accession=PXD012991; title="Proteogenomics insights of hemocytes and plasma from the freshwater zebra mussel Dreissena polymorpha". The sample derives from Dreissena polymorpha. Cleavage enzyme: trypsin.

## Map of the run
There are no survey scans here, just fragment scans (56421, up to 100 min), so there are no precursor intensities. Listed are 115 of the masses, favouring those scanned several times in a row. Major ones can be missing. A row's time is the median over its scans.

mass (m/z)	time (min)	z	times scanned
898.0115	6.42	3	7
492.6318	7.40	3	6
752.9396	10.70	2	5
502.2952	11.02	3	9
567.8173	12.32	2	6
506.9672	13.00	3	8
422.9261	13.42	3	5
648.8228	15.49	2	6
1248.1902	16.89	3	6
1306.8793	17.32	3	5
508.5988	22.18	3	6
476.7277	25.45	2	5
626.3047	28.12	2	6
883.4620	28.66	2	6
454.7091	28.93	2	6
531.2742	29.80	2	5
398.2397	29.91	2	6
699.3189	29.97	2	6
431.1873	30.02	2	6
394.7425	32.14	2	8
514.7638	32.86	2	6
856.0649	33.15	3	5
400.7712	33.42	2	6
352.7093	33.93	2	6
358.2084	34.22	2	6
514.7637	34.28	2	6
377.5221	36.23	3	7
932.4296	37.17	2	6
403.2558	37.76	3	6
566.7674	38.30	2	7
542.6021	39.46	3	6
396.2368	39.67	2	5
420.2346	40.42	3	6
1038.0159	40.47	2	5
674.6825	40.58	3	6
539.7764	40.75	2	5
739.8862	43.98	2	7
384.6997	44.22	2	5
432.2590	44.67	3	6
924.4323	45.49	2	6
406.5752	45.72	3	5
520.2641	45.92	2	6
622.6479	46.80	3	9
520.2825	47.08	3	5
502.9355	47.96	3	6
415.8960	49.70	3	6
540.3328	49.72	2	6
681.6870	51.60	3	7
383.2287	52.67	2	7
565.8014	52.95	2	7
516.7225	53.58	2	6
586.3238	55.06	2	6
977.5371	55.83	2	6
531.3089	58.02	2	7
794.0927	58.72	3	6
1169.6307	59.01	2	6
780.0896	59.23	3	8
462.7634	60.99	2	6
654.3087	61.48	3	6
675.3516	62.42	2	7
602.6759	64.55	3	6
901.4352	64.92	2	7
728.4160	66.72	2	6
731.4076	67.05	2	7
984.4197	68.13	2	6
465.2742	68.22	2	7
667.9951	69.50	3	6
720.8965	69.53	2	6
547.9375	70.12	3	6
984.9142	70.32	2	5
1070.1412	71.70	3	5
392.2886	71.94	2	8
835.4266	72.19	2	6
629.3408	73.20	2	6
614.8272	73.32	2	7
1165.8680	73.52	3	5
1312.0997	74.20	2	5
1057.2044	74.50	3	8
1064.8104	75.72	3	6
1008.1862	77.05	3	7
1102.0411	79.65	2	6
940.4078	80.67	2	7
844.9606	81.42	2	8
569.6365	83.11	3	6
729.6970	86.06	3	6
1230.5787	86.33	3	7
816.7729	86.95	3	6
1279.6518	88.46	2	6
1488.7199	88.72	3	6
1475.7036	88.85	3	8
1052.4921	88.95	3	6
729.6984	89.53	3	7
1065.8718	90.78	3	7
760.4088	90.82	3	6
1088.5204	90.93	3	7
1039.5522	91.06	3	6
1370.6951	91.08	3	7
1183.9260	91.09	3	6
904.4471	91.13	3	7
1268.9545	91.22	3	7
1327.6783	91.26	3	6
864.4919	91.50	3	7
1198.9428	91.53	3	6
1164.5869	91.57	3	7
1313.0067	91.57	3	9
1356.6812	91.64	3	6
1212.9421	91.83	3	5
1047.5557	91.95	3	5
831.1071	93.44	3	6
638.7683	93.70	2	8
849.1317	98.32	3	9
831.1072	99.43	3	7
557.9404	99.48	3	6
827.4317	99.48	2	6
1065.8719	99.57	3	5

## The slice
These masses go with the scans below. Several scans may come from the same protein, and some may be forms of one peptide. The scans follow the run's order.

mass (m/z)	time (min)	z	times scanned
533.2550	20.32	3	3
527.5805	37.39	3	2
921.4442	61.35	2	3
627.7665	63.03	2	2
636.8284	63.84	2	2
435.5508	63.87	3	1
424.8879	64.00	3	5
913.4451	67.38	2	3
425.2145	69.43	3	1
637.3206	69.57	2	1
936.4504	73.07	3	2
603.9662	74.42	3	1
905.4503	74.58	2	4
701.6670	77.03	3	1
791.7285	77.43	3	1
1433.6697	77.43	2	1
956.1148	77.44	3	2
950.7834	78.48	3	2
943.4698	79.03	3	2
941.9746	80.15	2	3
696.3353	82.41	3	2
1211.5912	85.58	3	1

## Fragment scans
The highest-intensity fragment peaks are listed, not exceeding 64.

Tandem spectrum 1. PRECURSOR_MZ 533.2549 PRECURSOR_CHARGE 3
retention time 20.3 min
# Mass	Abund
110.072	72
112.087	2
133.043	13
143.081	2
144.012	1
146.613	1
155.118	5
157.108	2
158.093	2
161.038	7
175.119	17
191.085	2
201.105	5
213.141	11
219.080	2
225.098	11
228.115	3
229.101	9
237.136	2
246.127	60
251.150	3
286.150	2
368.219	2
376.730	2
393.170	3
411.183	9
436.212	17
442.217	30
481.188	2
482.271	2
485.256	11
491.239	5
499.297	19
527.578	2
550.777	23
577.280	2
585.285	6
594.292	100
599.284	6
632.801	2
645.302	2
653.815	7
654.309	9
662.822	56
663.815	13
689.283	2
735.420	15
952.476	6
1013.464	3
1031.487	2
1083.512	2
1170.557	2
Best hit: C(cam)LHSMGC(cam)PRPVQR
Probability correct: 99%
Other possibilities: n/a
Identified fragments:
  110.072 immonium H
  112.087 immonium R-NH3
  133.043 a_1
  157.108 y_1-H2O
  158.093 y_1-NH3
  175.119 y_1
  191.085 int. SM-CO
  219.080 int. SM
  225.098 int. HS
  246.127 a_2
  251.150 int. LH
  286.150 y_2-NH3
  368.219 y_6-NH3(2+)
  376.730 y_6(2+)
  393.170 b_3-H2O
  411.183 b_3
  442.217 y_11(3+)
  482.271 y_4-NH3
  485.256 y_8(2+)
  499.297 y_4
  527.578 parent-NH3(3+)
  550.777 y_9(2+)
  585.285 y_10-H2O(2+)
  594.292 y_10(2+)
  653.815 y_11-H2O(2+)
  654.309 y_11-NH3(2+)
  662.822 y_11(2+)
  735.420 y_6-NH3
  952.476 y_8-NH3
  1083.512 y_9-NH3
  1170.557 y_10-NH3

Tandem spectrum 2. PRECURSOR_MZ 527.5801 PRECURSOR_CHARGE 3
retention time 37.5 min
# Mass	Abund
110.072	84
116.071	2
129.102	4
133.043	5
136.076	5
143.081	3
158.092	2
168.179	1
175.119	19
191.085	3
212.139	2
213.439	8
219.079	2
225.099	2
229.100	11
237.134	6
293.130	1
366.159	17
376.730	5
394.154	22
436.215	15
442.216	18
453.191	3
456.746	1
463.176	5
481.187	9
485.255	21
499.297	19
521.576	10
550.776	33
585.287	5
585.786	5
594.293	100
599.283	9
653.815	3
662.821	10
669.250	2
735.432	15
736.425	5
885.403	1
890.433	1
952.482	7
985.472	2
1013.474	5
Compared with scan 1, this peptide measures about 17.02 Da lighter. Shared peaks include that scan's y_1, y_4, y_6(2+), y_8(2+), y_9(2+), y_10(2+), y_11(2+) and y_11(3+). Shifted by that mass: that scan's b_3 to 394.154.
Best hit: C(pyrocam)LHSMGC(cam)PRPVQR
Probability correct: 75%
Other possibilities: n/a
Identified fragments:
  110.072 immonium H
  133.043 immonium C(cam)
  158.092 y_1-NH3
  175.119 y_1
  191.085 int. SM-CO
  219.079 int. SM
  225.099 int. HS
  229.100 a_2
  366.159 a_3
  376.730 y_6(2+)
  394.154 b_3
  442.216 y_11(3+)
  453.191 a_4
  456.746 y_7(2+)
  463.176 b_4-H2O
  481.187 b_4
  485.255 y_8(2+)
  499.297 y_4
  521.576 parent-H2O(3+)
  550.776 y_9(2+)
  585.287 y_10-H2O(2+)
  585.786 y_10-H2O(2+) isotope
  594.293 y_10(2+)
  653.815 y_11-H2O(2+)
  662.821 y_11(2+)
  669.250 b_6
  735.432 y_6-NH3
  952.482 y_8-NH3

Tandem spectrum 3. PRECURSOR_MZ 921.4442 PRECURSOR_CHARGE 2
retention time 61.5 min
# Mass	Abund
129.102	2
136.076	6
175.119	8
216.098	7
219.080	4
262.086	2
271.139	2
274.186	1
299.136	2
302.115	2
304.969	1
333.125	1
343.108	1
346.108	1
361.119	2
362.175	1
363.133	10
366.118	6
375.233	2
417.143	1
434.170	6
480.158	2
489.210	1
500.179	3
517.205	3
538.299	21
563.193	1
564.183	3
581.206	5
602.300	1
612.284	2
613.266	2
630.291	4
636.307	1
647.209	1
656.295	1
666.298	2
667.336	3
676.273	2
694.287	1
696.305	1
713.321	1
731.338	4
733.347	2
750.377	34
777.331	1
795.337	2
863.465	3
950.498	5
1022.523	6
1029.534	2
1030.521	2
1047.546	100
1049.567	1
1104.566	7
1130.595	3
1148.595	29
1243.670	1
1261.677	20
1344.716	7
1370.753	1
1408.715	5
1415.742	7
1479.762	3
Best hit: TNM(ox)AM(ox)LTPSIPDYTVR
Probability correct: 99%
Other possibilities: n/a
Identified fragments:
  136.076 immonium Y
  175.119 y_1
  216.098 b_2
  219.080 int. M(ox)A
  262.086 int. NM(ox)
  274.186 y_2
  299.136 b_3-CH4SO
  333.125 int. NM(ox)A
  346.108 b_3-NH3
  362.175 int. M(ox)LT
  363.133 b_3
  366.118 int. M(ox)AM(ox)
  375.233 y_3
  417.143 b_4-NH3
  434.170 b_4
  480.158 int. NM(ox)AM(ox)
  517.205 b_5-CH4SO
  538.299 y_4
  563.193 b_5-H2O
  564.183 b_5-NH3
  581.206 b_5
  630.291 b_6-CH4SO
  666.298 a_6
  676.273 b_6-H2O
  694.287 b_6
  731.338 b_7-CH4SO
  733.347 y_6-NH3
  750.377 y_6
  777.331 b_7-H2O
  795.337 b_7
  863.465 y_7
  950.498 y_8
  1029.534 y_9-H2O
  1030.521 y_9-NH3
  1047.546 y_9
  1148.595 y_10
  1243.670 y_11-H2O
  1261.677 y_11
  1344.716 y_12-CH4SO
  1408.715 y_12
  1479.762 y_13

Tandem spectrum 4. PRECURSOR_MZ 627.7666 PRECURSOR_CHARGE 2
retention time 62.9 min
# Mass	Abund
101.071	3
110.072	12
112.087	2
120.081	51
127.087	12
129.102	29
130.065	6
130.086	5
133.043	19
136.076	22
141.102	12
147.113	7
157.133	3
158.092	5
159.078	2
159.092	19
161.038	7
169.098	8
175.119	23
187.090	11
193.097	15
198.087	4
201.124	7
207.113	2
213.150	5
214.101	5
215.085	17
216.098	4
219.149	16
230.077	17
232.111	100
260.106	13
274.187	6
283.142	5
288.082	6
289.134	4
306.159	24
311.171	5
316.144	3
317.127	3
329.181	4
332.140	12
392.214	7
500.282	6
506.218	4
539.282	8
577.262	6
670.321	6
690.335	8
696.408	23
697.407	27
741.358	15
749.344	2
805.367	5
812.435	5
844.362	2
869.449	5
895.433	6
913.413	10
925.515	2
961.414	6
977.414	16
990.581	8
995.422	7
Best hit: C(cam)VGDDIAW(diox)MR
Probability correct: 40%
Other possibilities: n/a
Identified fragments:
  112.087 immonium R-NH3
  133.043 a_1
  158.092 y_1-NH3
  159.092 immonium W
  175.119 y_1
  232.111 a_2
  260.106 b_2
  288.082 int. GDD
  289.134 a_3
  306.159 y_2
  317.127 b_3
  506.218 y_3-H2O
  805.367 y_6-H2O
  977.414 y_8-H2O
  995.422 y_8

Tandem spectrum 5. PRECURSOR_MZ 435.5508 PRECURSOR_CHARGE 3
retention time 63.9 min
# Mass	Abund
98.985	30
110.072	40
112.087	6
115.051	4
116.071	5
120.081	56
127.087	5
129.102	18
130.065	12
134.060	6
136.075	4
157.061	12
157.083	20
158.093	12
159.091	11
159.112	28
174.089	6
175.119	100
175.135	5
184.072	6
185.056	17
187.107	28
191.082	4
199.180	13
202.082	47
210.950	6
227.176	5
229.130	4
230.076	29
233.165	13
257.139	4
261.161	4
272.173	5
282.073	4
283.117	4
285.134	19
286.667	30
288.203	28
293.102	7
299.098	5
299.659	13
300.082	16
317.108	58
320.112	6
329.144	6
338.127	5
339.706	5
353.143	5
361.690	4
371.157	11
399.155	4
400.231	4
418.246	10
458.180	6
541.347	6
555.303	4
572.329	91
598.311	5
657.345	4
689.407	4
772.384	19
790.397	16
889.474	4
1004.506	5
Best hit: VSNDVW(diox)HFLR
Probability correct: 90%
Other possibilities: n/a
Identified fragments:
  110.072 immonium H
  112.087 immonium R-NH3
  120.081 immonium F
  158.093 y_1-NH3
  159.091 immonium W
  159.112 a_2
  174.089 int. SN-CO
  175.119 y_1
  184.072 int. SN-H2O
  187.107 b_2
  202.082 int. SN
  230.076 int. ND
  233.165 int. FL-CO
  257.139 int. HF-CO
  261.161 int. FL
  285.134 int. HF
  286.667 y_4(2+)
  288.203 y_2
  299.098 int. SND-H2O
  317.108 int. SND
  329.144 int. NDV
  399.155 b_4-NH3
  418.246 y_3-NH3
  555.303 y_4-NH3
  572.329 y_4
  790.397 y_5
  889.474 y_6
  1004.506 y_7

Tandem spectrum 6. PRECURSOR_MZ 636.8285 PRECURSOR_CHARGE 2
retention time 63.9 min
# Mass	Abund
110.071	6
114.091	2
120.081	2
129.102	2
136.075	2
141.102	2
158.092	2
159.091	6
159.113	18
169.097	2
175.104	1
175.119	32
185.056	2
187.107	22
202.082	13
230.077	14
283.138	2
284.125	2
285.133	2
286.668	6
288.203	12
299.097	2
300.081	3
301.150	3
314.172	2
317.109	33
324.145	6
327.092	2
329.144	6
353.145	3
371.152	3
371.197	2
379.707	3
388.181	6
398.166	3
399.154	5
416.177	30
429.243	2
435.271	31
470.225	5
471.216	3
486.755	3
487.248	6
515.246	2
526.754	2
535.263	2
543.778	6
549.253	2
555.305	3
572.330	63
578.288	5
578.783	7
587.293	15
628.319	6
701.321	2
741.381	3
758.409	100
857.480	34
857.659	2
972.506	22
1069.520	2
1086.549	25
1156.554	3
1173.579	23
Relative to scan 5, the neutral mass is about 31.99 Da lighter. The peaks in common include that scan's b_2, y_1, y_2 and y_4. Shifted by that mass: that scan's y_5 to 758.409, y_6 to 857.480, y_7 to 972.506.
Best hit: VSNDVWHFLR
Probability correct: 99%
Other possibilities: n/a
Identified fragments:
  110.071 immonium H
  120.081 immonium F
  158.092 y_1-NH3
  159.091 immonium W
  159.113 a_2
  169.097 b_2-H2O
  175.119 y_1
  187.107 b_2
  202.082 int. SN
  230.077 int. ND
  283.138 b_3-H2O
  284.125 b_3-NH3
  285.133 int. HF
  288.203 y_2
  299.097 int. SND-H2O
  301.150 b_3
  317.109 int. SND
  324.145 int. WH
  329.144 int. NDV
  371.197 y_5-NH3(2+)
  379.707 y_5(2+)
  388.181 a_4
  398.166 b_4-H2O
  399.154 b_4-NH3
  416.177 b_4
  429.243 y_6(2+)
  435.271 y_3
  471.216 int. WHF
  486.755 y_7(2+)
  487.248 a_5
  515.246 b_5
  535.263 y_8-NH3(2+)
  543.778 y_8(2+)
  555.305 y_4-NH3
  572.330 y_4
  578.288 y_9-H2O(2+)
  578.783 y_9-NH3(2+)
  587.293 y_9(2+)
  628.319 parent-NH3(2+)
  701.321 b_6
  741.381 y_5-NH3
  758.409 y_5
  857.480 y_6
  972.506 y_7
  1069.520 y_8-NH3
  1086.549 y_8
  1156.554 y_9-NH3
  1173.579 y_9

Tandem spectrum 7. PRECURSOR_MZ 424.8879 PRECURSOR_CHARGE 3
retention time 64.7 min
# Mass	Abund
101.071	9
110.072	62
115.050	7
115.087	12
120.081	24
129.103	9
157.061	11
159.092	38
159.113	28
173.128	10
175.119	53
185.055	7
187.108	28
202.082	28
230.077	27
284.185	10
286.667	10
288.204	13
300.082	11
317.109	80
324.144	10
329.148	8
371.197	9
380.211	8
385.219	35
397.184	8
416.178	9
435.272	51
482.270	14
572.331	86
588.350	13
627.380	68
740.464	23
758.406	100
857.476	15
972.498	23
Same neutral mass as scan 6, at another charge. Shared peaks include scan 6's b_4, y_1, y_2, y_3, y_4, y_5, y_6 and y_7.
Best hit: VSNDVWHFLR
Probability correct: 99%
Other possibilities: n/a
Identified fragments:
  110.072 immonium H
  120.081 immonium F
  159.092 immonium W
  159.113 a_2
  175.119 y_1
  187.108 b_2
  202.082 int. SN
  230.077 int. ND
  286.667 y_4(2+)
  288.204 y_2
  317.109 int. SND
  324.144 int. WH
  329.148 int. NDV
  371.197 y_5-NH3(2+)
  416.178 b_4
  435.272 y_3
  572.331 y_4
  758.406 y_5
  857.476 y_6
  972.498 y_7

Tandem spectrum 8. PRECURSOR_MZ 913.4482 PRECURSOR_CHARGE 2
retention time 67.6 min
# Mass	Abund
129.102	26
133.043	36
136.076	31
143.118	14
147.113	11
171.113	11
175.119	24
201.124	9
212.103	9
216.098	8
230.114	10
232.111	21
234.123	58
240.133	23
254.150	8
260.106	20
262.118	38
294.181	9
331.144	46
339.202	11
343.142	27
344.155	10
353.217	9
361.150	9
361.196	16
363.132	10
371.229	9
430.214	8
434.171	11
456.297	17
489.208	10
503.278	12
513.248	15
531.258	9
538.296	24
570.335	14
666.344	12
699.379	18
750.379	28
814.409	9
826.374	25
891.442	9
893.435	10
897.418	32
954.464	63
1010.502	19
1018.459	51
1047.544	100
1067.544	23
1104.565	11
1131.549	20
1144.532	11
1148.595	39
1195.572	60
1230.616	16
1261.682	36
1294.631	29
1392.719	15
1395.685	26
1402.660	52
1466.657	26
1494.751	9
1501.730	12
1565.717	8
Relative to scan 3, this peptide measures about 15.99 Da lighter. The peaks in common include scan 3's b_3, b_4, y_1, y_4, y_6, y_9, y_10 and y_11. Shifted by that mass: that scan's y_12 to 1392.719.
Best hit: TNM(ox)AMLTPSIPDYTVR
Probability correct: 98%
Other possibilities: n/a
Identified fragments:
  136.076 immonium Y
  175.119 y_1
  216.098 b_2
  363.132 b_3
  434.171 b_4
  538.296 y_4
  750.379 y_6
  1047.544 y_9
  1148.595 y_10
  1261.682 y_11
  1392.719 y_12
Another precursor seems to contribute: AVC(cam)VTVGQLAC(cam)YDQIK (2+, m/z 912.95): y_1 147.113, b_2 171.113, b_3 331.144, b_4 430.214, b_5 531.258, y_5 666.344, y_6 826.374, y_7 897.418, y_8 1010.502, y_10 1195.572, b_14 1565.717

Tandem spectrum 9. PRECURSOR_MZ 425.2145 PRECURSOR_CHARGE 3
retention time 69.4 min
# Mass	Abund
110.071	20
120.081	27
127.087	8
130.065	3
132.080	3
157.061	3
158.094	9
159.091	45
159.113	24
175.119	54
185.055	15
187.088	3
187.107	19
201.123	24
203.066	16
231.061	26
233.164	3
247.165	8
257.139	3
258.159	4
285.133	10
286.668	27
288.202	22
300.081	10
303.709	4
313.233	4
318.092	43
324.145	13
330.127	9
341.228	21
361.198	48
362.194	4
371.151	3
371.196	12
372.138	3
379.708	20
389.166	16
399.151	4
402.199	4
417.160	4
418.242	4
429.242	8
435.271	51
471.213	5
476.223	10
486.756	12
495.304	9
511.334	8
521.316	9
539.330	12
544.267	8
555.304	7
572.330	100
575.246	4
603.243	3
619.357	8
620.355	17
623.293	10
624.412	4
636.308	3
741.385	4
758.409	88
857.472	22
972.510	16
Relative to scan 6, this peptide measures about 0.98 Da heavier. Shared peaks include that scan's y_3, y_4, y_5, y_5(2+), y_6, y_6(2+), y_7 and y_7(2+). Moved by the same mass, divided by the ion's charge: scan 6's b_4 to 417.160, y_8(2+) to 544.267.
Best hit: VSN(deam)DVWHFLR
Probability correct: 99%
Other possibilities: n/a
Identified fragments:
  110.071 immonium H
  120.081 immonium F
  158.094 y_1-NH3
  159.091 immonium W
  159.113 a_2
  175.119 y_1
  185.055 int. SN(deam)-H2O
  187.107 b_2
  203.066 int. SN(deam)
  231.061 int. N(deam)D
  257.139 int. HF-CO
  285.133 int. HF
  286.668 y_4(2+)
  288.202 y_2
  300.081 int. SN(deam)D-H2O
  318.092 int. SN(deam)D
  324.145 int. WH
  330.127 int. N(deam)DV
  371.196 y_5-NH3(2+)
  379.708 y_5(2+)
  389.166 a_4
  399.151 b_4-H2O
  417.160 b_4
  418.242 y_3-NH3
  429.242 y_6(2+)
  435.271 y_3
  471.213 int. WHF
  486.756 y_7(2+)
  544.267 y_8(2+)
  555.304 y_4-NH3
  572.330 y_4
  741.385 y_5-NH3
  758.409 y_5
  857.472 y_6
  972.510 y_7

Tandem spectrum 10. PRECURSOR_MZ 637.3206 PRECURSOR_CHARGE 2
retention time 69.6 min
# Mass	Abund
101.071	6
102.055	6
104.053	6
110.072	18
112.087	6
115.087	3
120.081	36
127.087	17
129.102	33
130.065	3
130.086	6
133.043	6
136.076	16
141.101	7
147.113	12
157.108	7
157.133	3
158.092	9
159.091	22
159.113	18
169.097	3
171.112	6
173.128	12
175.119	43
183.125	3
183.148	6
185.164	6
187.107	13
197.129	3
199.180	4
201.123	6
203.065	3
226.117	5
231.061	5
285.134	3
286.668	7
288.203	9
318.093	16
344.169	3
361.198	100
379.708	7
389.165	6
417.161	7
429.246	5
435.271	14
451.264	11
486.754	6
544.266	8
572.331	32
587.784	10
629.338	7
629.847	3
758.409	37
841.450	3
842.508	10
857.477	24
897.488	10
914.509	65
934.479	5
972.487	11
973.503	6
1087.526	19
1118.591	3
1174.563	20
Same neutral mass as scan 9, in a different charge state and at about the same time. Shared peaks include scan 9's y_3, y_4, y_5, y_5(2+), y_6, y_6(2+), y_7(2+) and y_8(2+).
Best hit: VSN(deam)DVWHFLR
Probability correct: 99%
Other possibilities: n/a
Identified fragments:
  110.072 immonium H
  112.087 immonium R-NH3
  120.081 immonium F
  157.108 y_1-H2O
  158.092 y_1-NH3
  159.091 immonium W
  159.113 a_2
  169.097 b_2-H2O
  175.119 y_1
  187.107 b_2
  203.065 int. SN(deam)
  231.061 int. N(deam)D
  285.134 int. HF
  288.203 y_2
  318.093 int. SN(deam)D
  379.708 y_5(2+)
  389.165 a_4
  417.161 b_4
  429.246 y_6(2+)
  435.271 y_3
  486.754 y_7(2+)
  544.266 y_8(2+)
  572.331 y_4
  587.784 y_9(2+)
  758.409 y_5
  857.477 y_6
  1087.526 y_8
  1174.563 y_9

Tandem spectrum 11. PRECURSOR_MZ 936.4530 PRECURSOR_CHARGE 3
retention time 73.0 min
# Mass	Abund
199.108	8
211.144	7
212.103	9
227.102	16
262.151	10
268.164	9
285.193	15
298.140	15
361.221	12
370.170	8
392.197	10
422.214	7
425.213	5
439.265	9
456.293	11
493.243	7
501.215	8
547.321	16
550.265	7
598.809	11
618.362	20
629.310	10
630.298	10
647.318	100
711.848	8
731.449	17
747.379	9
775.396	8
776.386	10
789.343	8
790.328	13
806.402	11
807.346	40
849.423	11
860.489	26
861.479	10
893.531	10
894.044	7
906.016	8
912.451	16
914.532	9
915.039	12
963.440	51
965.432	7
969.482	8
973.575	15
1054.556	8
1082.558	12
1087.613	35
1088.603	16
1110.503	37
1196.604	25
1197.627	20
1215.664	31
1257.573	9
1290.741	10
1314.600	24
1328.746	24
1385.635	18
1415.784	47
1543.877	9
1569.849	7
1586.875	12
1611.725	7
Best hit: FDKDGVLHGINPEAGFFGVC(cam)PGTNMK
Probability correct: 90%
Other possibilities: n/a
Identified fragments:
  199.108 int. PE-CO
  212.103 int. NP
  227.102 int. PE
  298.140 int. PEA
  370.170 int. PGTN
  392.197 y_3
  422.214 int. HGIN
  493.243 y_4
  501.215 int. PGTNM
  550.265 y_5
  598.809 b_11(2+)
  629.310 y_6-H2O
  630.298 y_6-NH3
  647.318 y_6
  711.848 b_13(2+)
  747.379 b_14(2+)
  775.396 b_7
  789.343 y_7-H2O
  790.328 y_7-NH3
  807.346 y_7
  849.423 b_16(2+)
  912.451 b_8
  963.440 y_9
  969.482 b_9
  1082.558 b_10
  1110.503 y_10
  1196.604 b_11
  1257.573 y_11
  1314.600 y_12
  1385.635 y_13
  1611.725 y_15

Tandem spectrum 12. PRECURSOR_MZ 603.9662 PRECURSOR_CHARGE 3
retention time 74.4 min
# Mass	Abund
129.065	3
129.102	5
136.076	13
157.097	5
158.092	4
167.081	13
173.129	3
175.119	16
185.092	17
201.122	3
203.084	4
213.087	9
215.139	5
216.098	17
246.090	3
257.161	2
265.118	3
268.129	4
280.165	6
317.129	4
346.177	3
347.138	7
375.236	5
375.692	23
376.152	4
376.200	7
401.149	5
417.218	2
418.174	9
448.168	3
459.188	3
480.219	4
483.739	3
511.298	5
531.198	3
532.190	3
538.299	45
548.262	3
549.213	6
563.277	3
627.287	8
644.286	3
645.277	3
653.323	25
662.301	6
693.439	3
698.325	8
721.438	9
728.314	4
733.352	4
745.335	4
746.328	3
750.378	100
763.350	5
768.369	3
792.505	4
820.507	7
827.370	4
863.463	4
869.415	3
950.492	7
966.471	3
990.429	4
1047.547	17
Relative to scan 8, this peptide measures about 16.01 Da lighter. Shared peaks include scan 8's b_2, y_1, y_4, y_6 and y_9. Shifted by that mass: scan 8's b_4 to 418.174.
Best hit: TNMAMLTPSIPDYTVR
Probability correct: 99%
Other possibilities: n/a
Identified fragments:
  136.076 immonium Y
  157.097 int. PS-CO
  158.092 y_1-NH3
  167.081 int. PS-H2O
  173.129 int. SI-CO
  175.119 y_1
  185.092 int. PS
  201.122 int. SI
  203.084 int. MA
  213.087 int. PD
  215.139 int. LT
  216.098 b_2
  246.090 int. NM
  257.161 y_2-NH3
  265.118 int. YT
  317.129 int. NMA
  346.177 int. MLT
  347.138 b_3
  375.236 y_3
  375.692 y_6(2+)
  376.152 int. PDY
  401.149 b_4-NH3
  417.218 int. AMLT
  418.174 b_4
  448.168 int. NMAM
  532.190 b_5-NH3
  538.299 y_4
  549.213 b_5
  644.286 b_6-H2O
  645.277 b_6-NH3
  653.323 y_5
  662.301 b_6
  733.352 y_6-NH3
  745.335 b_7-H2O
  746.328 b_7-NH3
  750.378 y_6
  763.350 b_7
  863.463 y_7
  950.492 y_8
  1047.547 y_9

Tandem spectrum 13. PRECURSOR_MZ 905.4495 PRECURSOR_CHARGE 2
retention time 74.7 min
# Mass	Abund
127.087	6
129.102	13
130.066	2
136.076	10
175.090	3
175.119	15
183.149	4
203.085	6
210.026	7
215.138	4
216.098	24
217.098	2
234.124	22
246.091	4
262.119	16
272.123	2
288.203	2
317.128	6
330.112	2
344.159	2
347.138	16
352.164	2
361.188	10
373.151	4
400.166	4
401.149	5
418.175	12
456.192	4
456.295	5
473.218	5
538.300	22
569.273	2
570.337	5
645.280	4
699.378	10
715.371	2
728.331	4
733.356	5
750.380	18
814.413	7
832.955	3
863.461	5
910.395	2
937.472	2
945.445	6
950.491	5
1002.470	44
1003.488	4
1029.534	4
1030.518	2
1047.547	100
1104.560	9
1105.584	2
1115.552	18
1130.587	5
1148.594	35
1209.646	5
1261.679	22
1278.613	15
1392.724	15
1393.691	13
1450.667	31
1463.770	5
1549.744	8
The same neutral mass as scan 12, in a different charge state and at about the same time. Recurring here: that scan's b_3, b_4, y_1, y_4, y_6, y_7, y_8 and y_9.
Best hit: TNMAMLTPSIPDYTVR
Probability correct: 99%
Other possibilities: n/a
Identified fragments:
  136.076 immonium Y
  175.090 int. MA-CO
  175.119 y_1
  203.085 int. MA
  215.138 int. LT
  216.098 b_2
  246.091 int. NM
  317.128 int. NMA
  330.112 b_3-NH3
  347.138 b_3
  400.166 b_4-H2O
  401.149 b_4-NH3
  418.175 b_4
  538.300 y_4
  645.280 b_6-NH3
  733.356 y_6-NH3
  750.380 y_6
  863.461 y_7
  950.491 y_8
  1029.534 y_9-H2O
  1030.518 y_9-NH3
  1047.547 y_9
  1130.587 y_10-H2O
  1148.594 y_10
  1261.679 y_11
  1392.724 y_12
  1463.770 y_13

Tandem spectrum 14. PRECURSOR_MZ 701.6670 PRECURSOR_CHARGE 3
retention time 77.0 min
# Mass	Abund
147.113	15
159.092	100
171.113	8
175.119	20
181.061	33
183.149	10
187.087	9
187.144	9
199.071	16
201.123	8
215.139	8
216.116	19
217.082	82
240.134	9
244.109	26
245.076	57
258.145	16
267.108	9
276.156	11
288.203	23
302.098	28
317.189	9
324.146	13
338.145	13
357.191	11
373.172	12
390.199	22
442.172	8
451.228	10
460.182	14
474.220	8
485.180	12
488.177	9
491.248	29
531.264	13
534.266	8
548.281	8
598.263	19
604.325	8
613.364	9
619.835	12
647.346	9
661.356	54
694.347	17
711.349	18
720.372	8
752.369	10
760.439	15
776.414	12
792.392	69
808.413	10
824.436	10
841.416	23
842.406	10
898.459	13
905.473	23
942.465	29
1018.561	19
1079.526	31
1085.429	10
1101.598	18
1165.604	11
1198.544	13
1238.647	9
Best hit: DEGWLAEHM(ox)LIMGLTNEK
Probability correct: 99%
Other possibilities: n/a
Identified fragments:
  147.113 y_1
  159.092 immonium W
  171.113 int. GL
  187.087 y_3-NH3(2+)
  187.144 int. LT-CO
  215.139 int. LT
  217.082 a_2
  244.109 int. GW
  245.076 b_2
  258.145 y_2-H2O
  267.108 int. EH
  276.156 y_2
  302.098 b_3
  338.145 int. AEH
  357.191 int. GWL
  373.172 y_3-NH3
  390.199 y_3
  451.228 int. LAEH
  460.182 a_4
  474.220 y_4-NH3
  485.180 int. AEHM(ox)
  488.177 b_4
  491.248 y_4
  604.325 y_5
  661.356 y_6
  776.414 y_14-CH4SO(2+)
  792.392 y_7
  808.413 y_14(2+)
  905.473 y_8
  1018.561 y_9
  1085.429 b_9
  1101.598 y_10-CH4SO
  1165.604 y_10

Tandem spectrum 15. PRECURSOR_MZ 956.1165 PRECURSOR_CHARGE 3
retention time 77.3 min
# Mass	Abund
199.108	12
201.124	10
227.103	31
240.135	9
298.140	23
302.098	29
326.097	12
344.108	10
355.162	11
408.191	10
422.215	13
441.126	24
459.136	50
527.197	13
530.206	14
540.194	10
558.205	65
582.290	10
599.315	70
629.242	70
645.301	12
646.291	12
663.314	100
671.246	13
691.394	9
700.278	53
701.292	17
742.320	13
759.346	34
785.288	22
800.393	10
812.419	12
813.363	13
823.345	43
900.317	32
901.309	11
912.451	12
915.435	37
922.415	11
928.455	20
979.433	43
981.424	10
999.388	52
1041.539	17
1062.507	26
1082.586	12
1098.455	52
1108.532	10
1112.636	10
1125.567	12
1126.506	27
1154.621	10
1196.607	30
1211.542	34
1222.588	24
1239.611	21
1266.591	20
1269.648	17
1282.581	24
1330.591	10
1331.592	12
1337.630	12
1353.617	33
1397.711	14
Best hit: FDK(carb)DGVLHGINPEAGFFGVC(cam)PGTNM(ox)K
Probability correct: 40%
Other possibilities: n/a
Identified fragments:
  298.140 int. PEA
  355.162 int. PEAG
  408.191 y_3
  422.215 int. HGIN
  599.315 y_6-CH4SO
  645.301 y_6-H2O
  646.291 y_6-NH3
  663.314 y_6
  759.346 y_7-CH4SO
  800.393 b_7-H2O
  823.345 y_7
  915.435 y_9-CH4SO
  922.415 y_8
  979.433 y_9
  1062.507 y_10-CH4SO
  1108.532 b_10-NH3
  1125.567 b_10
  1126.506 y_10
  1222.588 b_11-NH3
  1239.611 b_11
  1266.591 y_12-CH4SO
  1330.591 y_12
  1331.592 y_12 isotope
  1337.630 y_13-CH4SO

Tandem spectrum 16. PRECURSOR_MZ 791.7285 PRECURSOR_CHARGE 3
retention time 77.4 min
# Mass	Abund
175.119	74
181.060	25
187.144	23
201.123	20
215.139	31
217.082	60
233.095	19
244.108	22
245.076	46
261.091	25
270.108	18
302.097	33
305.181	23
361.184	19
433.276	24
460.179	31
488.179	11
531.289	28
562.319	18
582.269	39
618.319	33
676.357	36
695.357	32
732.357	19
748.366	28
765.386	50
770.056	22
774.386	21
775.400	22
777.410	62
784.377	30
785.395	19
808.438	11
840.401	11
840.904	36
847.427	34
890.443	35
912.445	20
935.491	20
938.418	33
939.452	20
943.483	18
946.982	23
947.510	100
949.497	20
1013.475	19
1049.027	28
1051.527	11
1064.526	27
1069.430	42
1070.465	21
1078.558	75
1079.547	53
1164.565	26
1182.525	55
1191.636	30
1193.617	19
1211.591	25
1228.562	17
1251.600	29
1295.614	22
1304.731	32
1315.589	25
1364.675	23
Against scan 14, the neutral mass is about 270.18 Da heavier. Recurring here: that scan's b_2, b_3 and b_4.
Best hit: DEGWLAEHMLIMGLTNEKTGK
Probability correct: 90%
Other possibilities: n/a
Identified fragments:
  217.082 a_2
  245.076 b_2
  302.097 b_3
  305.181 y_3
  433.276 y_4
  460.179 a_4
  488.179 b_4
  562.319 y_5
  676.357 y_6
  777.410 y_7
  840.401 b_15-H2O(2+)
  938.418 b_8
  943.483 y_17(2+)
  947.510 y_9
  1069.430 b_9
  1078.558 y_10
  1182.525 b_10
  1191.636 y_11
  1295.614 b_11
  1304.731 y_12

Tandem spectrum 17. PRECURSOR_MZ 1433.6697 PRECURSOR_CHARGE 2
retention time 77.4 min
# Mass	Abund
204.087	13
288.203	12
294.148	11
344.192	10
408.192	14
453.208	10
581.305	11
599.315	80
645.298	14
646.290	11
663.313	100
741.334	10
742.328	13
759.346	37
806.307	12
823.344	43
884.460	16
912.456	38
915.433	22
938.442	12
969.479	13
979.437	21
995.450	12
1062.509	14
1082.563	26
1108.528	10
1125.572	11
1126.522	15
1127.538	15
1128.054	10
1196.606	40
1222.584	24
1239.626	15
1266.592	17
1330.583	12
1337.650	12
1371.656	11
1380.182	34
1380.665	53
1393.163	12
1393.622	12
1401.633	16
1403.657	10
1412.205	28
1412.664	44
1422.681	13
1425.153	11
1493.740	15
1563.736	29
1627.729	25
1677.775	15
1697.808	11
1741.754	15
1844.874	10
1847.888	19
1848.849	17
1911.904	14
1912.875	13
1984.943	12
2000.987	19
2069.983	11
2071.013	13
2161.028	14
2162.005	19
Best hit: FDK(carb)DGVLHGINPEAGFFGVC(cam)PGTNM(ox)K
Probability correct: 35%
Other possibilities: n/a
Identified fragments:
  294.148 y_2
  344.192 y_3-CH4SO
  408.192 y_3
  599.315 y_6-CH4SO
  645.298 y_6-H2O
  646.290 y_6-NH3
  663.313 y_6
  759.346 y_7-CH4SO
  806.307 y_7-NH3
  823.344 y_7
  915.433 y_9-CH4SO
  938.442 b_8-NH3
  979.437 y_9
  995.450 b_9-NH3
  1062.509 y_10-CH4SO
  1108.528 b_10-NH3
  1125.572 b_10
  1126.522 y_10
  1222.584 b_11-NH3
  1239.626 b_11
  1266.592 y_12-CH4SO
  1330.583 y_12
  1401.633 y_13
  1425.153 parent-NH3(2+)
  1563.736 y_15-CH4SO
  1627.729 y_15
  1677.775 y_16-CH4SO
  1741.754 y_16
  1847.888 y_18-CH4SO
  1911.904 y_18
  1984.943 y_19-CH4SO
  2162.005 y_20

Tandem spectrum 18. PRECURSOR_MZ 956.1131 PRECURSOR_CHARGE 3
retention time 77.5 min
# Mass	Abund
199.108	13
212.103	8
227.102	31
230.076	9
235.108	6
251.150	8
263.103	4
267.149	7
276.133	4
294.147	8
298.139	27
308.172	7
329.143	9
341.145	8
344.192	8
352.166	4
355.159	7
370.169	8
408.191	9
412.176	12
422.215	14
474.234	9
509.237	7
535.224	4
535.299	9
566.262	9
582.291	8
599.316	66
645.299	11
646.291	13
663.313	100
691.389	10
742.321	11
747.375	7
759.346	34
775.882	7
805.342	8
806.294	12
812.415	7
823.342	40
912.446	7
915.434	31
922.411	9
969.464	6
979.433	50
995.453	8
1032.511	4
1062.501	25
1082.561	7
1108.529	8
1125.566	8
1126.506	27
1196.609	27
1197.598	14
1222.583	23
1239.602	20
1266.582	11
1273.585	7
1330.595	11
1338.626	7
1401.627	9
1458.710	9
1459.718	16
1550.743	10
Best hit: no confident match

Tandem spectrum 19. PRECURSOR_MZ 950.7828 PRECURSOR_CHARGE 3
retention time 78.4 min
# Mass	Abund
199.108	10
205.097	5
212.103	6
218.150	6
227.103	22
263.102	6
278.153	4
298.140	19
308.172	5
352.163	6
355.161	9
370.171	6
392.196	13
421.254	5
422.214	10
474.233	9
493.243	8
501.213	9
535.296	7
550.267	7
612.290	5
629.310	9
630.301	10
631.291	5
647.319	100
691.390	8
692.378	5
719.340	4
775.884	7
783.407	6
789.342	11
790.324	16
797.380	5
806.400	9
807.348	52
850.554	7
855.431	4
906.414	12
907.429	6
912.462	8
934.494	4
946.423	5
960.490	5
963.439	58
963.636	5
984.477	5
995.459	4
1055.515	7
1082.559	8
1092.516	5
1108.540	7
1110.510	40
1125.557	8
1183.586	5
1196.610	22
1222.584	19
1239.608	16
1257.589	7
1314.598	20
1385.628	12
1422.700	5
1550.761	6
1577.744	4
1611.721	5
Against scan 11, this peptide measures about 42.99 Da heavier. Shared peaks include that scan's y_6, y_7, y_9, y_10, y_11, y_12, y_13 and y_15. Moved by the same mass: scan 11's b_10 to 1125.557, b_11 to 1239.608.
Best hit: FDK(carb)DGVLHGINPEAGFFGVC(cam)PGTNMK
Probability correct: 90%
Other possibilities: n/a
Identified fragments:
  199.108 int. PE-CO
  205.097 int. GF
  212.103 int. NP
  227.103 int. PE
  263.102 b_2
  278.153 y_2
  298.140 int. PEA
  308.172 int. LHG
  352.163 int. GFF
  355.161 int. PEAG
  370.171 int. PGTN
  392.196 y_3
  421.254 int. LHGI
  422.214 int. HGIN
  493.243 y_4
  501.213 int. PGTNM
  550.267 y_5
  629.310 y_6-H2O
  630.301 y_6-NH3
  647.319 y_6
  789.342 y_7-H2O
  790.324 y_7-NH3
  797.380 b_15(2+)
  807.348 y_7
  906.414 y_8
  946.423 y_9-NH3
  963.439 y_9
  995.459 b_9-NH3
  1108.540 b_10-NH3
  1110.510 y_10
  1125.557 b_10
  1222.584 b_11-NH3
  1239.608 b_11
  1257.589 y_11
  1314.598 y_12
  1385.628 y_13
  1611.721 y_15

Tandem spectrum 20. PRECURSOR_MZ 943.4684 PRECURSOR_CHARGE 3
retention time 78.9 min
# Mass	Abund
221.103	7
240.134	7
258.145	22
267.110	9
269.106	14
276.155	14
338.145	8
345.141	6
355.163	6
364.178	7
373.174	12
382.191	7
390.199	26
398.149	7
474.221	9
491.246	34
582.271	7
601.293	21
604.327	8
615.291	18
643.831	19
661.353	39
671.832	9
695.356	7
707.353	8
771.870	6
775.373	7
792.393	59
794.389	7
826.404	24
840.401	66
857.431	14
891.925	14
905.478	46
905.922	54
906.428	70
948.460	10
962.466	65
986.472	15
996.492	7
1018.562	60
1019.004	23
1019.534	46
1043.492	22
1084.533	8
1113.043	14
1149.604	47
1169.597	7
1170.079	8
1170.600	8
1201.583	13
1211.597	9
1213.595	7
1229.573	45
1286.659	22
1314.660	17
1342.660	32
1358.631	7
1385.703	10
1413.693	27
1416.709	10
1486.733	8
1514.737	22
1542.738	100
Against scan 14, this peptide measures about 725.40 Da heavier. Recurring here: scan 14's y_2, y_3, y_4, y_5, y_6, y_7, y_8 and y_9.
Best hit: IAGC(cam)IARDEGWLAEHMLIMGLTNEK
Probability correct: 99%
Other possibilities: n/a
Identified fragments:
  258.145 y_2-H2O
  267.110 int. EH
  269.106 int. HM
  276.155 y_2
  338.145 int. AEH
  345.141 int. TNE
  373.174 y_3-NH3
  382.191 int. HML
  390.199 y_3
  398.149 int. EHM
  474.221 y_4-NH3
  491.246 y_4
  604.327 y_5
  615.291 b_11(2+)
  643.831 y_11(2+)
  661.353 y_6
  671.832 b_12(2+)
  707.353 b_13(2+)
  771.870 b_14(2+)
  775.373 y_7-NH3
  792.393 y_7
  840.401 b_15(2+)
  857.431 b_8
  905.478 y_8
  905.922 b_16(2+)
  906.428 b_16(2+) isotope
  962.466 b_17(2+)
  986.472 b_9
  1018.562 y_9
  1019.004 b_18(2+)
  1043.492 b_10
  1084.533 b_19(2+)
  1113.043 b_20(2+)
  1149.604 y_10
  1201.583 a_11
  1211.597 b_22-NH3(2+)
  1229.573 b_11
  1286.659 y_11
  1314.660 a_12
  1342.660 b_12
  1385.703 a_13
  1413.693 b_13
  1486.733 y_13
  1514.737 a_14
  1542.738 b_14

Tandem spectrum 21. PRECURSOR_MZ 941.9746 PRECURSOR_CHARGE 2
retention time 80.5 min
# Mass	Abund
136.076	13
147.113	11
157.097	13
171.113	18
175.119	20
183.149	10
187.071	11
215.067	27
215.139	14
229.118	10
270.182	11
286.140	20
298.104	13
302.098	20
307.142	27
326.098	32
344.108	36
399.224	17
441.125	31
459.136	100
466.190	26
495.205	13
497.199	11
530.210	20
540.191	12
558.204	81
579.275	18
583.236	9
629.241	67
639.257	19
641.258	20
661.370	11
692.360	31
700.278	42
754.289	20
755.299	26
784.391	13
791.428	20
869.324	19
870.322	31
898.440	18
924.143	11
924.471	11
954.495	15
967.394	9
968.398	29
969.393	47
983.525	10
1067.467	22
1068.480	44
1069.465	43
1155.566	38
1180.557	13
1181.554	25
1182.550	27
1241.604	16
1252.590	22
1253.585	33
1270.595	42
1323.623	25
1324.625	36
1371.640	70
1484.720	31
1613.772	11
Best hit: IGVELTDSNYVLLC(cam)MR
Probability correct: 99%
Other possibilities: n/a
Identified fragments:
  136.076 immonium Y
  171.113 b_2
  175.119 y_1
  270.182 b_3
  286.140 int. GVE
  399.224 b_4
  466.190 y_3
  579.275 y_4
  692.360 y_5
  791.428 y_6
  954.495 y_7
  1155.566 y_9
  1252.590 y_10-H2O
  1253.585 y_10-H2O isotope
  1270.595 y_10
  1371.640 y_11
  1484.720 y_12
  1613.772 y_13

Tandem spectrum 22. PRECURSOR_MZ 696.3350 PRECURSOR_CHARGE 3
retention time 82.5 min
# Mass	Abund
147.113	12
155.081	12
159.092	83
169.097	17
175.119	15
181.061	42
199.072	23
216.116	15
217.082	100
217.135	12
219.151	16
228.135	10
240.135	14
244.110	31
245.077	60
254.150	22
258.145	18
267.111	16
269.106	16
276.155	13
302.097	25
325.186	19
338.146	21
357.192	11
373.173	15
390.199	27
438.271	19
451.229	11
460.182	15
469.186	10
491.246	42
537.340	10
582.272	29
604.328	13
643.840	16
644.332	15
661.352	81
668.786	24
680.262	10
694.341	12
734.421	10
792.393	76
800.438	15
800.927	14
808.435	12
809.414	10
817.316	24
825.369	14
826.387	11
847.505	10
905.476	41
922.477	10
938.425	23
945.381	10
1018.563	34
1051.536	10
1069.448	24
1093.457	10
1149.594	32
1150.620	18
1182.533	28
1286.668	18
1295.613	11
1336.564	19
Relative to scan 14, the neutral mass is about 16.00 Da lighter. Shared peaks include that scan's y_2, y_3, y_4, y_5, y_6, y_7, y_8 and y_9. Moved by the same mass: scan 14's b_9 to 1069.448, y_10 to 1149.594.
Best hit: DEGWLAEHMLIMGLTNEK
Probability correct: 99%
Other possibilities: n/a
Identified fragments:
  147.113 y_1
  159.092 immonium W
  217.082 a_2
  244.110 int. GW
  245.077 b_2
  258.145 y_2-H2O
  267.111 int. EH
  269.106 int. HM
  276.155 y_2
  302.097 b_3
  338.146 int. AEH
  357.192 int. GWL
  373.173 y_3-NH3
  390.199 y_3
  451.229 int. LAEH
  469.186 int. AEHM
  491.246 y_4
  604.328 y_5
  643.840 y_11(2+)
  644.332 y_6-NH3
  661.352 y_6
  792.393 y_7
  905.476 y_8
  1018.563 y_9
  1069.448 b_9
  1149.594 y_10
  1182.533 b_10
  1286.668 y_11
  1295.613 b_11

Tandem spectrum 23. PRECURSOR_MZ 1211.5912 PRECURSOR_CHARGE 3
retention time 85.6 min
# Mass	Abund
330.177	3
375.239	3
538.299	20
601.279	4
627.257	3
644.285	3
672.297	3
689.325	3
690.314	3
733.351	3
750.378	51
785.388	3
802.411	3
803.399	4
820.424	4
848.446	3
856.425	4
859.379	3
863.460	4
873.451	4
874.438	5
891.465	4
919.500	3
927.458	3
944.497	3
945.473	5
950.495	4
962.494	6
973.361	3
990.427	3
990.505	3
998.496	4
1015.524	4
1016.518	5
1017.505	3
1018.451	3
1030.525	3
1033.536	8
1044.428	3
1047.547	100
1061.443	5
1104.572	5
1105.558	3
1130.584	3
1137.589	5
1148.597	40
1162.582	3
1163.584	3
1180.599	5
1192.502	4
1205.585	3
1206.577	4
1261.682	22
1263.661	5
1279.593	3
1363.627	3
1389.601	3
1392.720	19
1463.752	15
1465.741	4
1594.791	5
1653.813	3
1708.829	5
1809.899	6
Best hit: not identified

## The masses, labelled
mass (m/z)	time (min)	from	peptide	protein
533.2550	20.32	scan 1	C(cam)LHSMGC(cam)PRPVQR	phosphoenolpyruvate carboxykinase (GTP) (A0A9D4E6I1)
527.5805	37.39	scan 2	C(pyrocam)LHSMGC(cam)PRPVQR (uncertain)	phosphoenolpyruvate carboxykinase (GTP) (A0A9D4E6I1), if the peptide is right
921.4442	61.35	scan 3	TNM(ox)AM(ox)LTPSIPDYTVR	phosphoenolpyruvate carboxykinase (GTP) (A0A9D4E6I1)
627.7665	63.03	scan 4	C(cam)VGDDIAW(diox)MR (only a guess)	phosphoenolpyruvate carboxykinase (GTP) (A0A9D4E6I1), if the peptide is right
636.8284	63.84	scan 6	VSNDVWHFLR	phosphoenolpyruvate carboxykinase (GTP) (A0A9D4E6I1)
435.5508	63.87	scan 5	VSNDVW(diox)HFLR	phosphoenolpyruvate carboxykinase (GTP) (A0A9D4E6I1)
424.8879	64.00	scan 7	VSNDVWHFLR	phosphoenolpyruvate carboxykinase (GTP) (A0A9D4E6I1)
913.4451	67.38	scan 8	TNM(ox)AMLTPSIPDYTVR	phosphoenolpyruvate carboxykinase (GTP) (A0A9D4E6I1)
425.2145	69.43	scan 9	VSN(deam)DVWHFLR	phosphoenolpyruvate carboxykinase (GTP) (A0A9D4E6I1)
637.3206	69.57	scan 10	VSN(deam)DVWHFLR	phosphoenolpyruvate carboxykinase (GTP) (A0A9D4E6I1)
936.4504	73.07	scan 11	FDKDGVLHGINPEAGFFGVC(cam)PGTNMK	phosphoenolpyruvate carboxykinase (GTP) (A0A9D4E6I1)
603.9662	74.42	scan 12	TNMAMLTPSIPDYTVR	phosphoenolpyruvate carboxykinase (GTP) (A0A9D4E6I1)
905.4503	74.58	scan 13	TNMAMLTPSIPDYTVR	phosphoenolpyruvate carboxykinase (GTP) (A0A9D4E6I1)
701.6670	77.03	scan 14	DEGWLAEHM(ox)LIMGLTNEK	phosphoenolpyruvate carboxykinase (GTP) (A0A9D4E6I1)
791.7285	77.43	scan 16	DEGWLAEHMLIMGLTNEKTGK	phosphoenolpyruvate carboxykinase (GTP) (A0A9D4E6I1)
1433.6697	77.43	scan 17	FDK(carb)DGVLHGINPEAGFFGVC(cam)PGTNM(ox)K (only a guess)	phosphoenolpyruvate carboxykinase (GTP) (A0A9D4E6I1), if the peptide is right
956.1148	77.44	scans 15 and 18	FDK(carb)DGVLHGINPEAGFFGVC(cam)PGTNM(ox)K (only a guess)	phosphoenolpyruvate carboxykinase (GTP) (A0A9D4E6I1), if the peptide is right
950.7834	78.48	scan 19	FDK(carb)DGVLHGINPEAGFFGVC(cam)PGTNMK	phosphoenolpyruvate carboxykinase (GTP) (A0A9D4E6I1)
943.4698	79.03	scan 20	IAGC(cam)IARDEGWLAEHMLIMGLTNEK	phosphoenolpyruvate carboxykinase (GTP) (A0A9D4E6I1)
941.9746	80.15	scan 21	IGVELTDSNYVLLC(cam)MR	phosphoenolpyruvate carboxykinase (GTP) (A0A9D4E6I1)
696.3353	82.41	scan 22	DEGWLAEHMLIMGLTNEK	phosphoenolpyruvate carboxykinase (GTP) (A0A9D4E6I1)
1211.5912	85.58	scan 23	unknown	-

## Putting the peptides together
- Scans 1, 3, 5, 6, 7, 8, 9, 10, 11, 12, 13, 14, 16, 19, 20, 21 and 22: 8 peptides of phosphoenolpyruvate carboxykinase (GTP) (DPMN_174514, A0A9D4E6I1). These scans cover residues 174-189, 194-203, 212-224, 270-297, 312-327 and 338-363 of its 650 residues. Scans 2, 4, 15 and 17 may belong here too.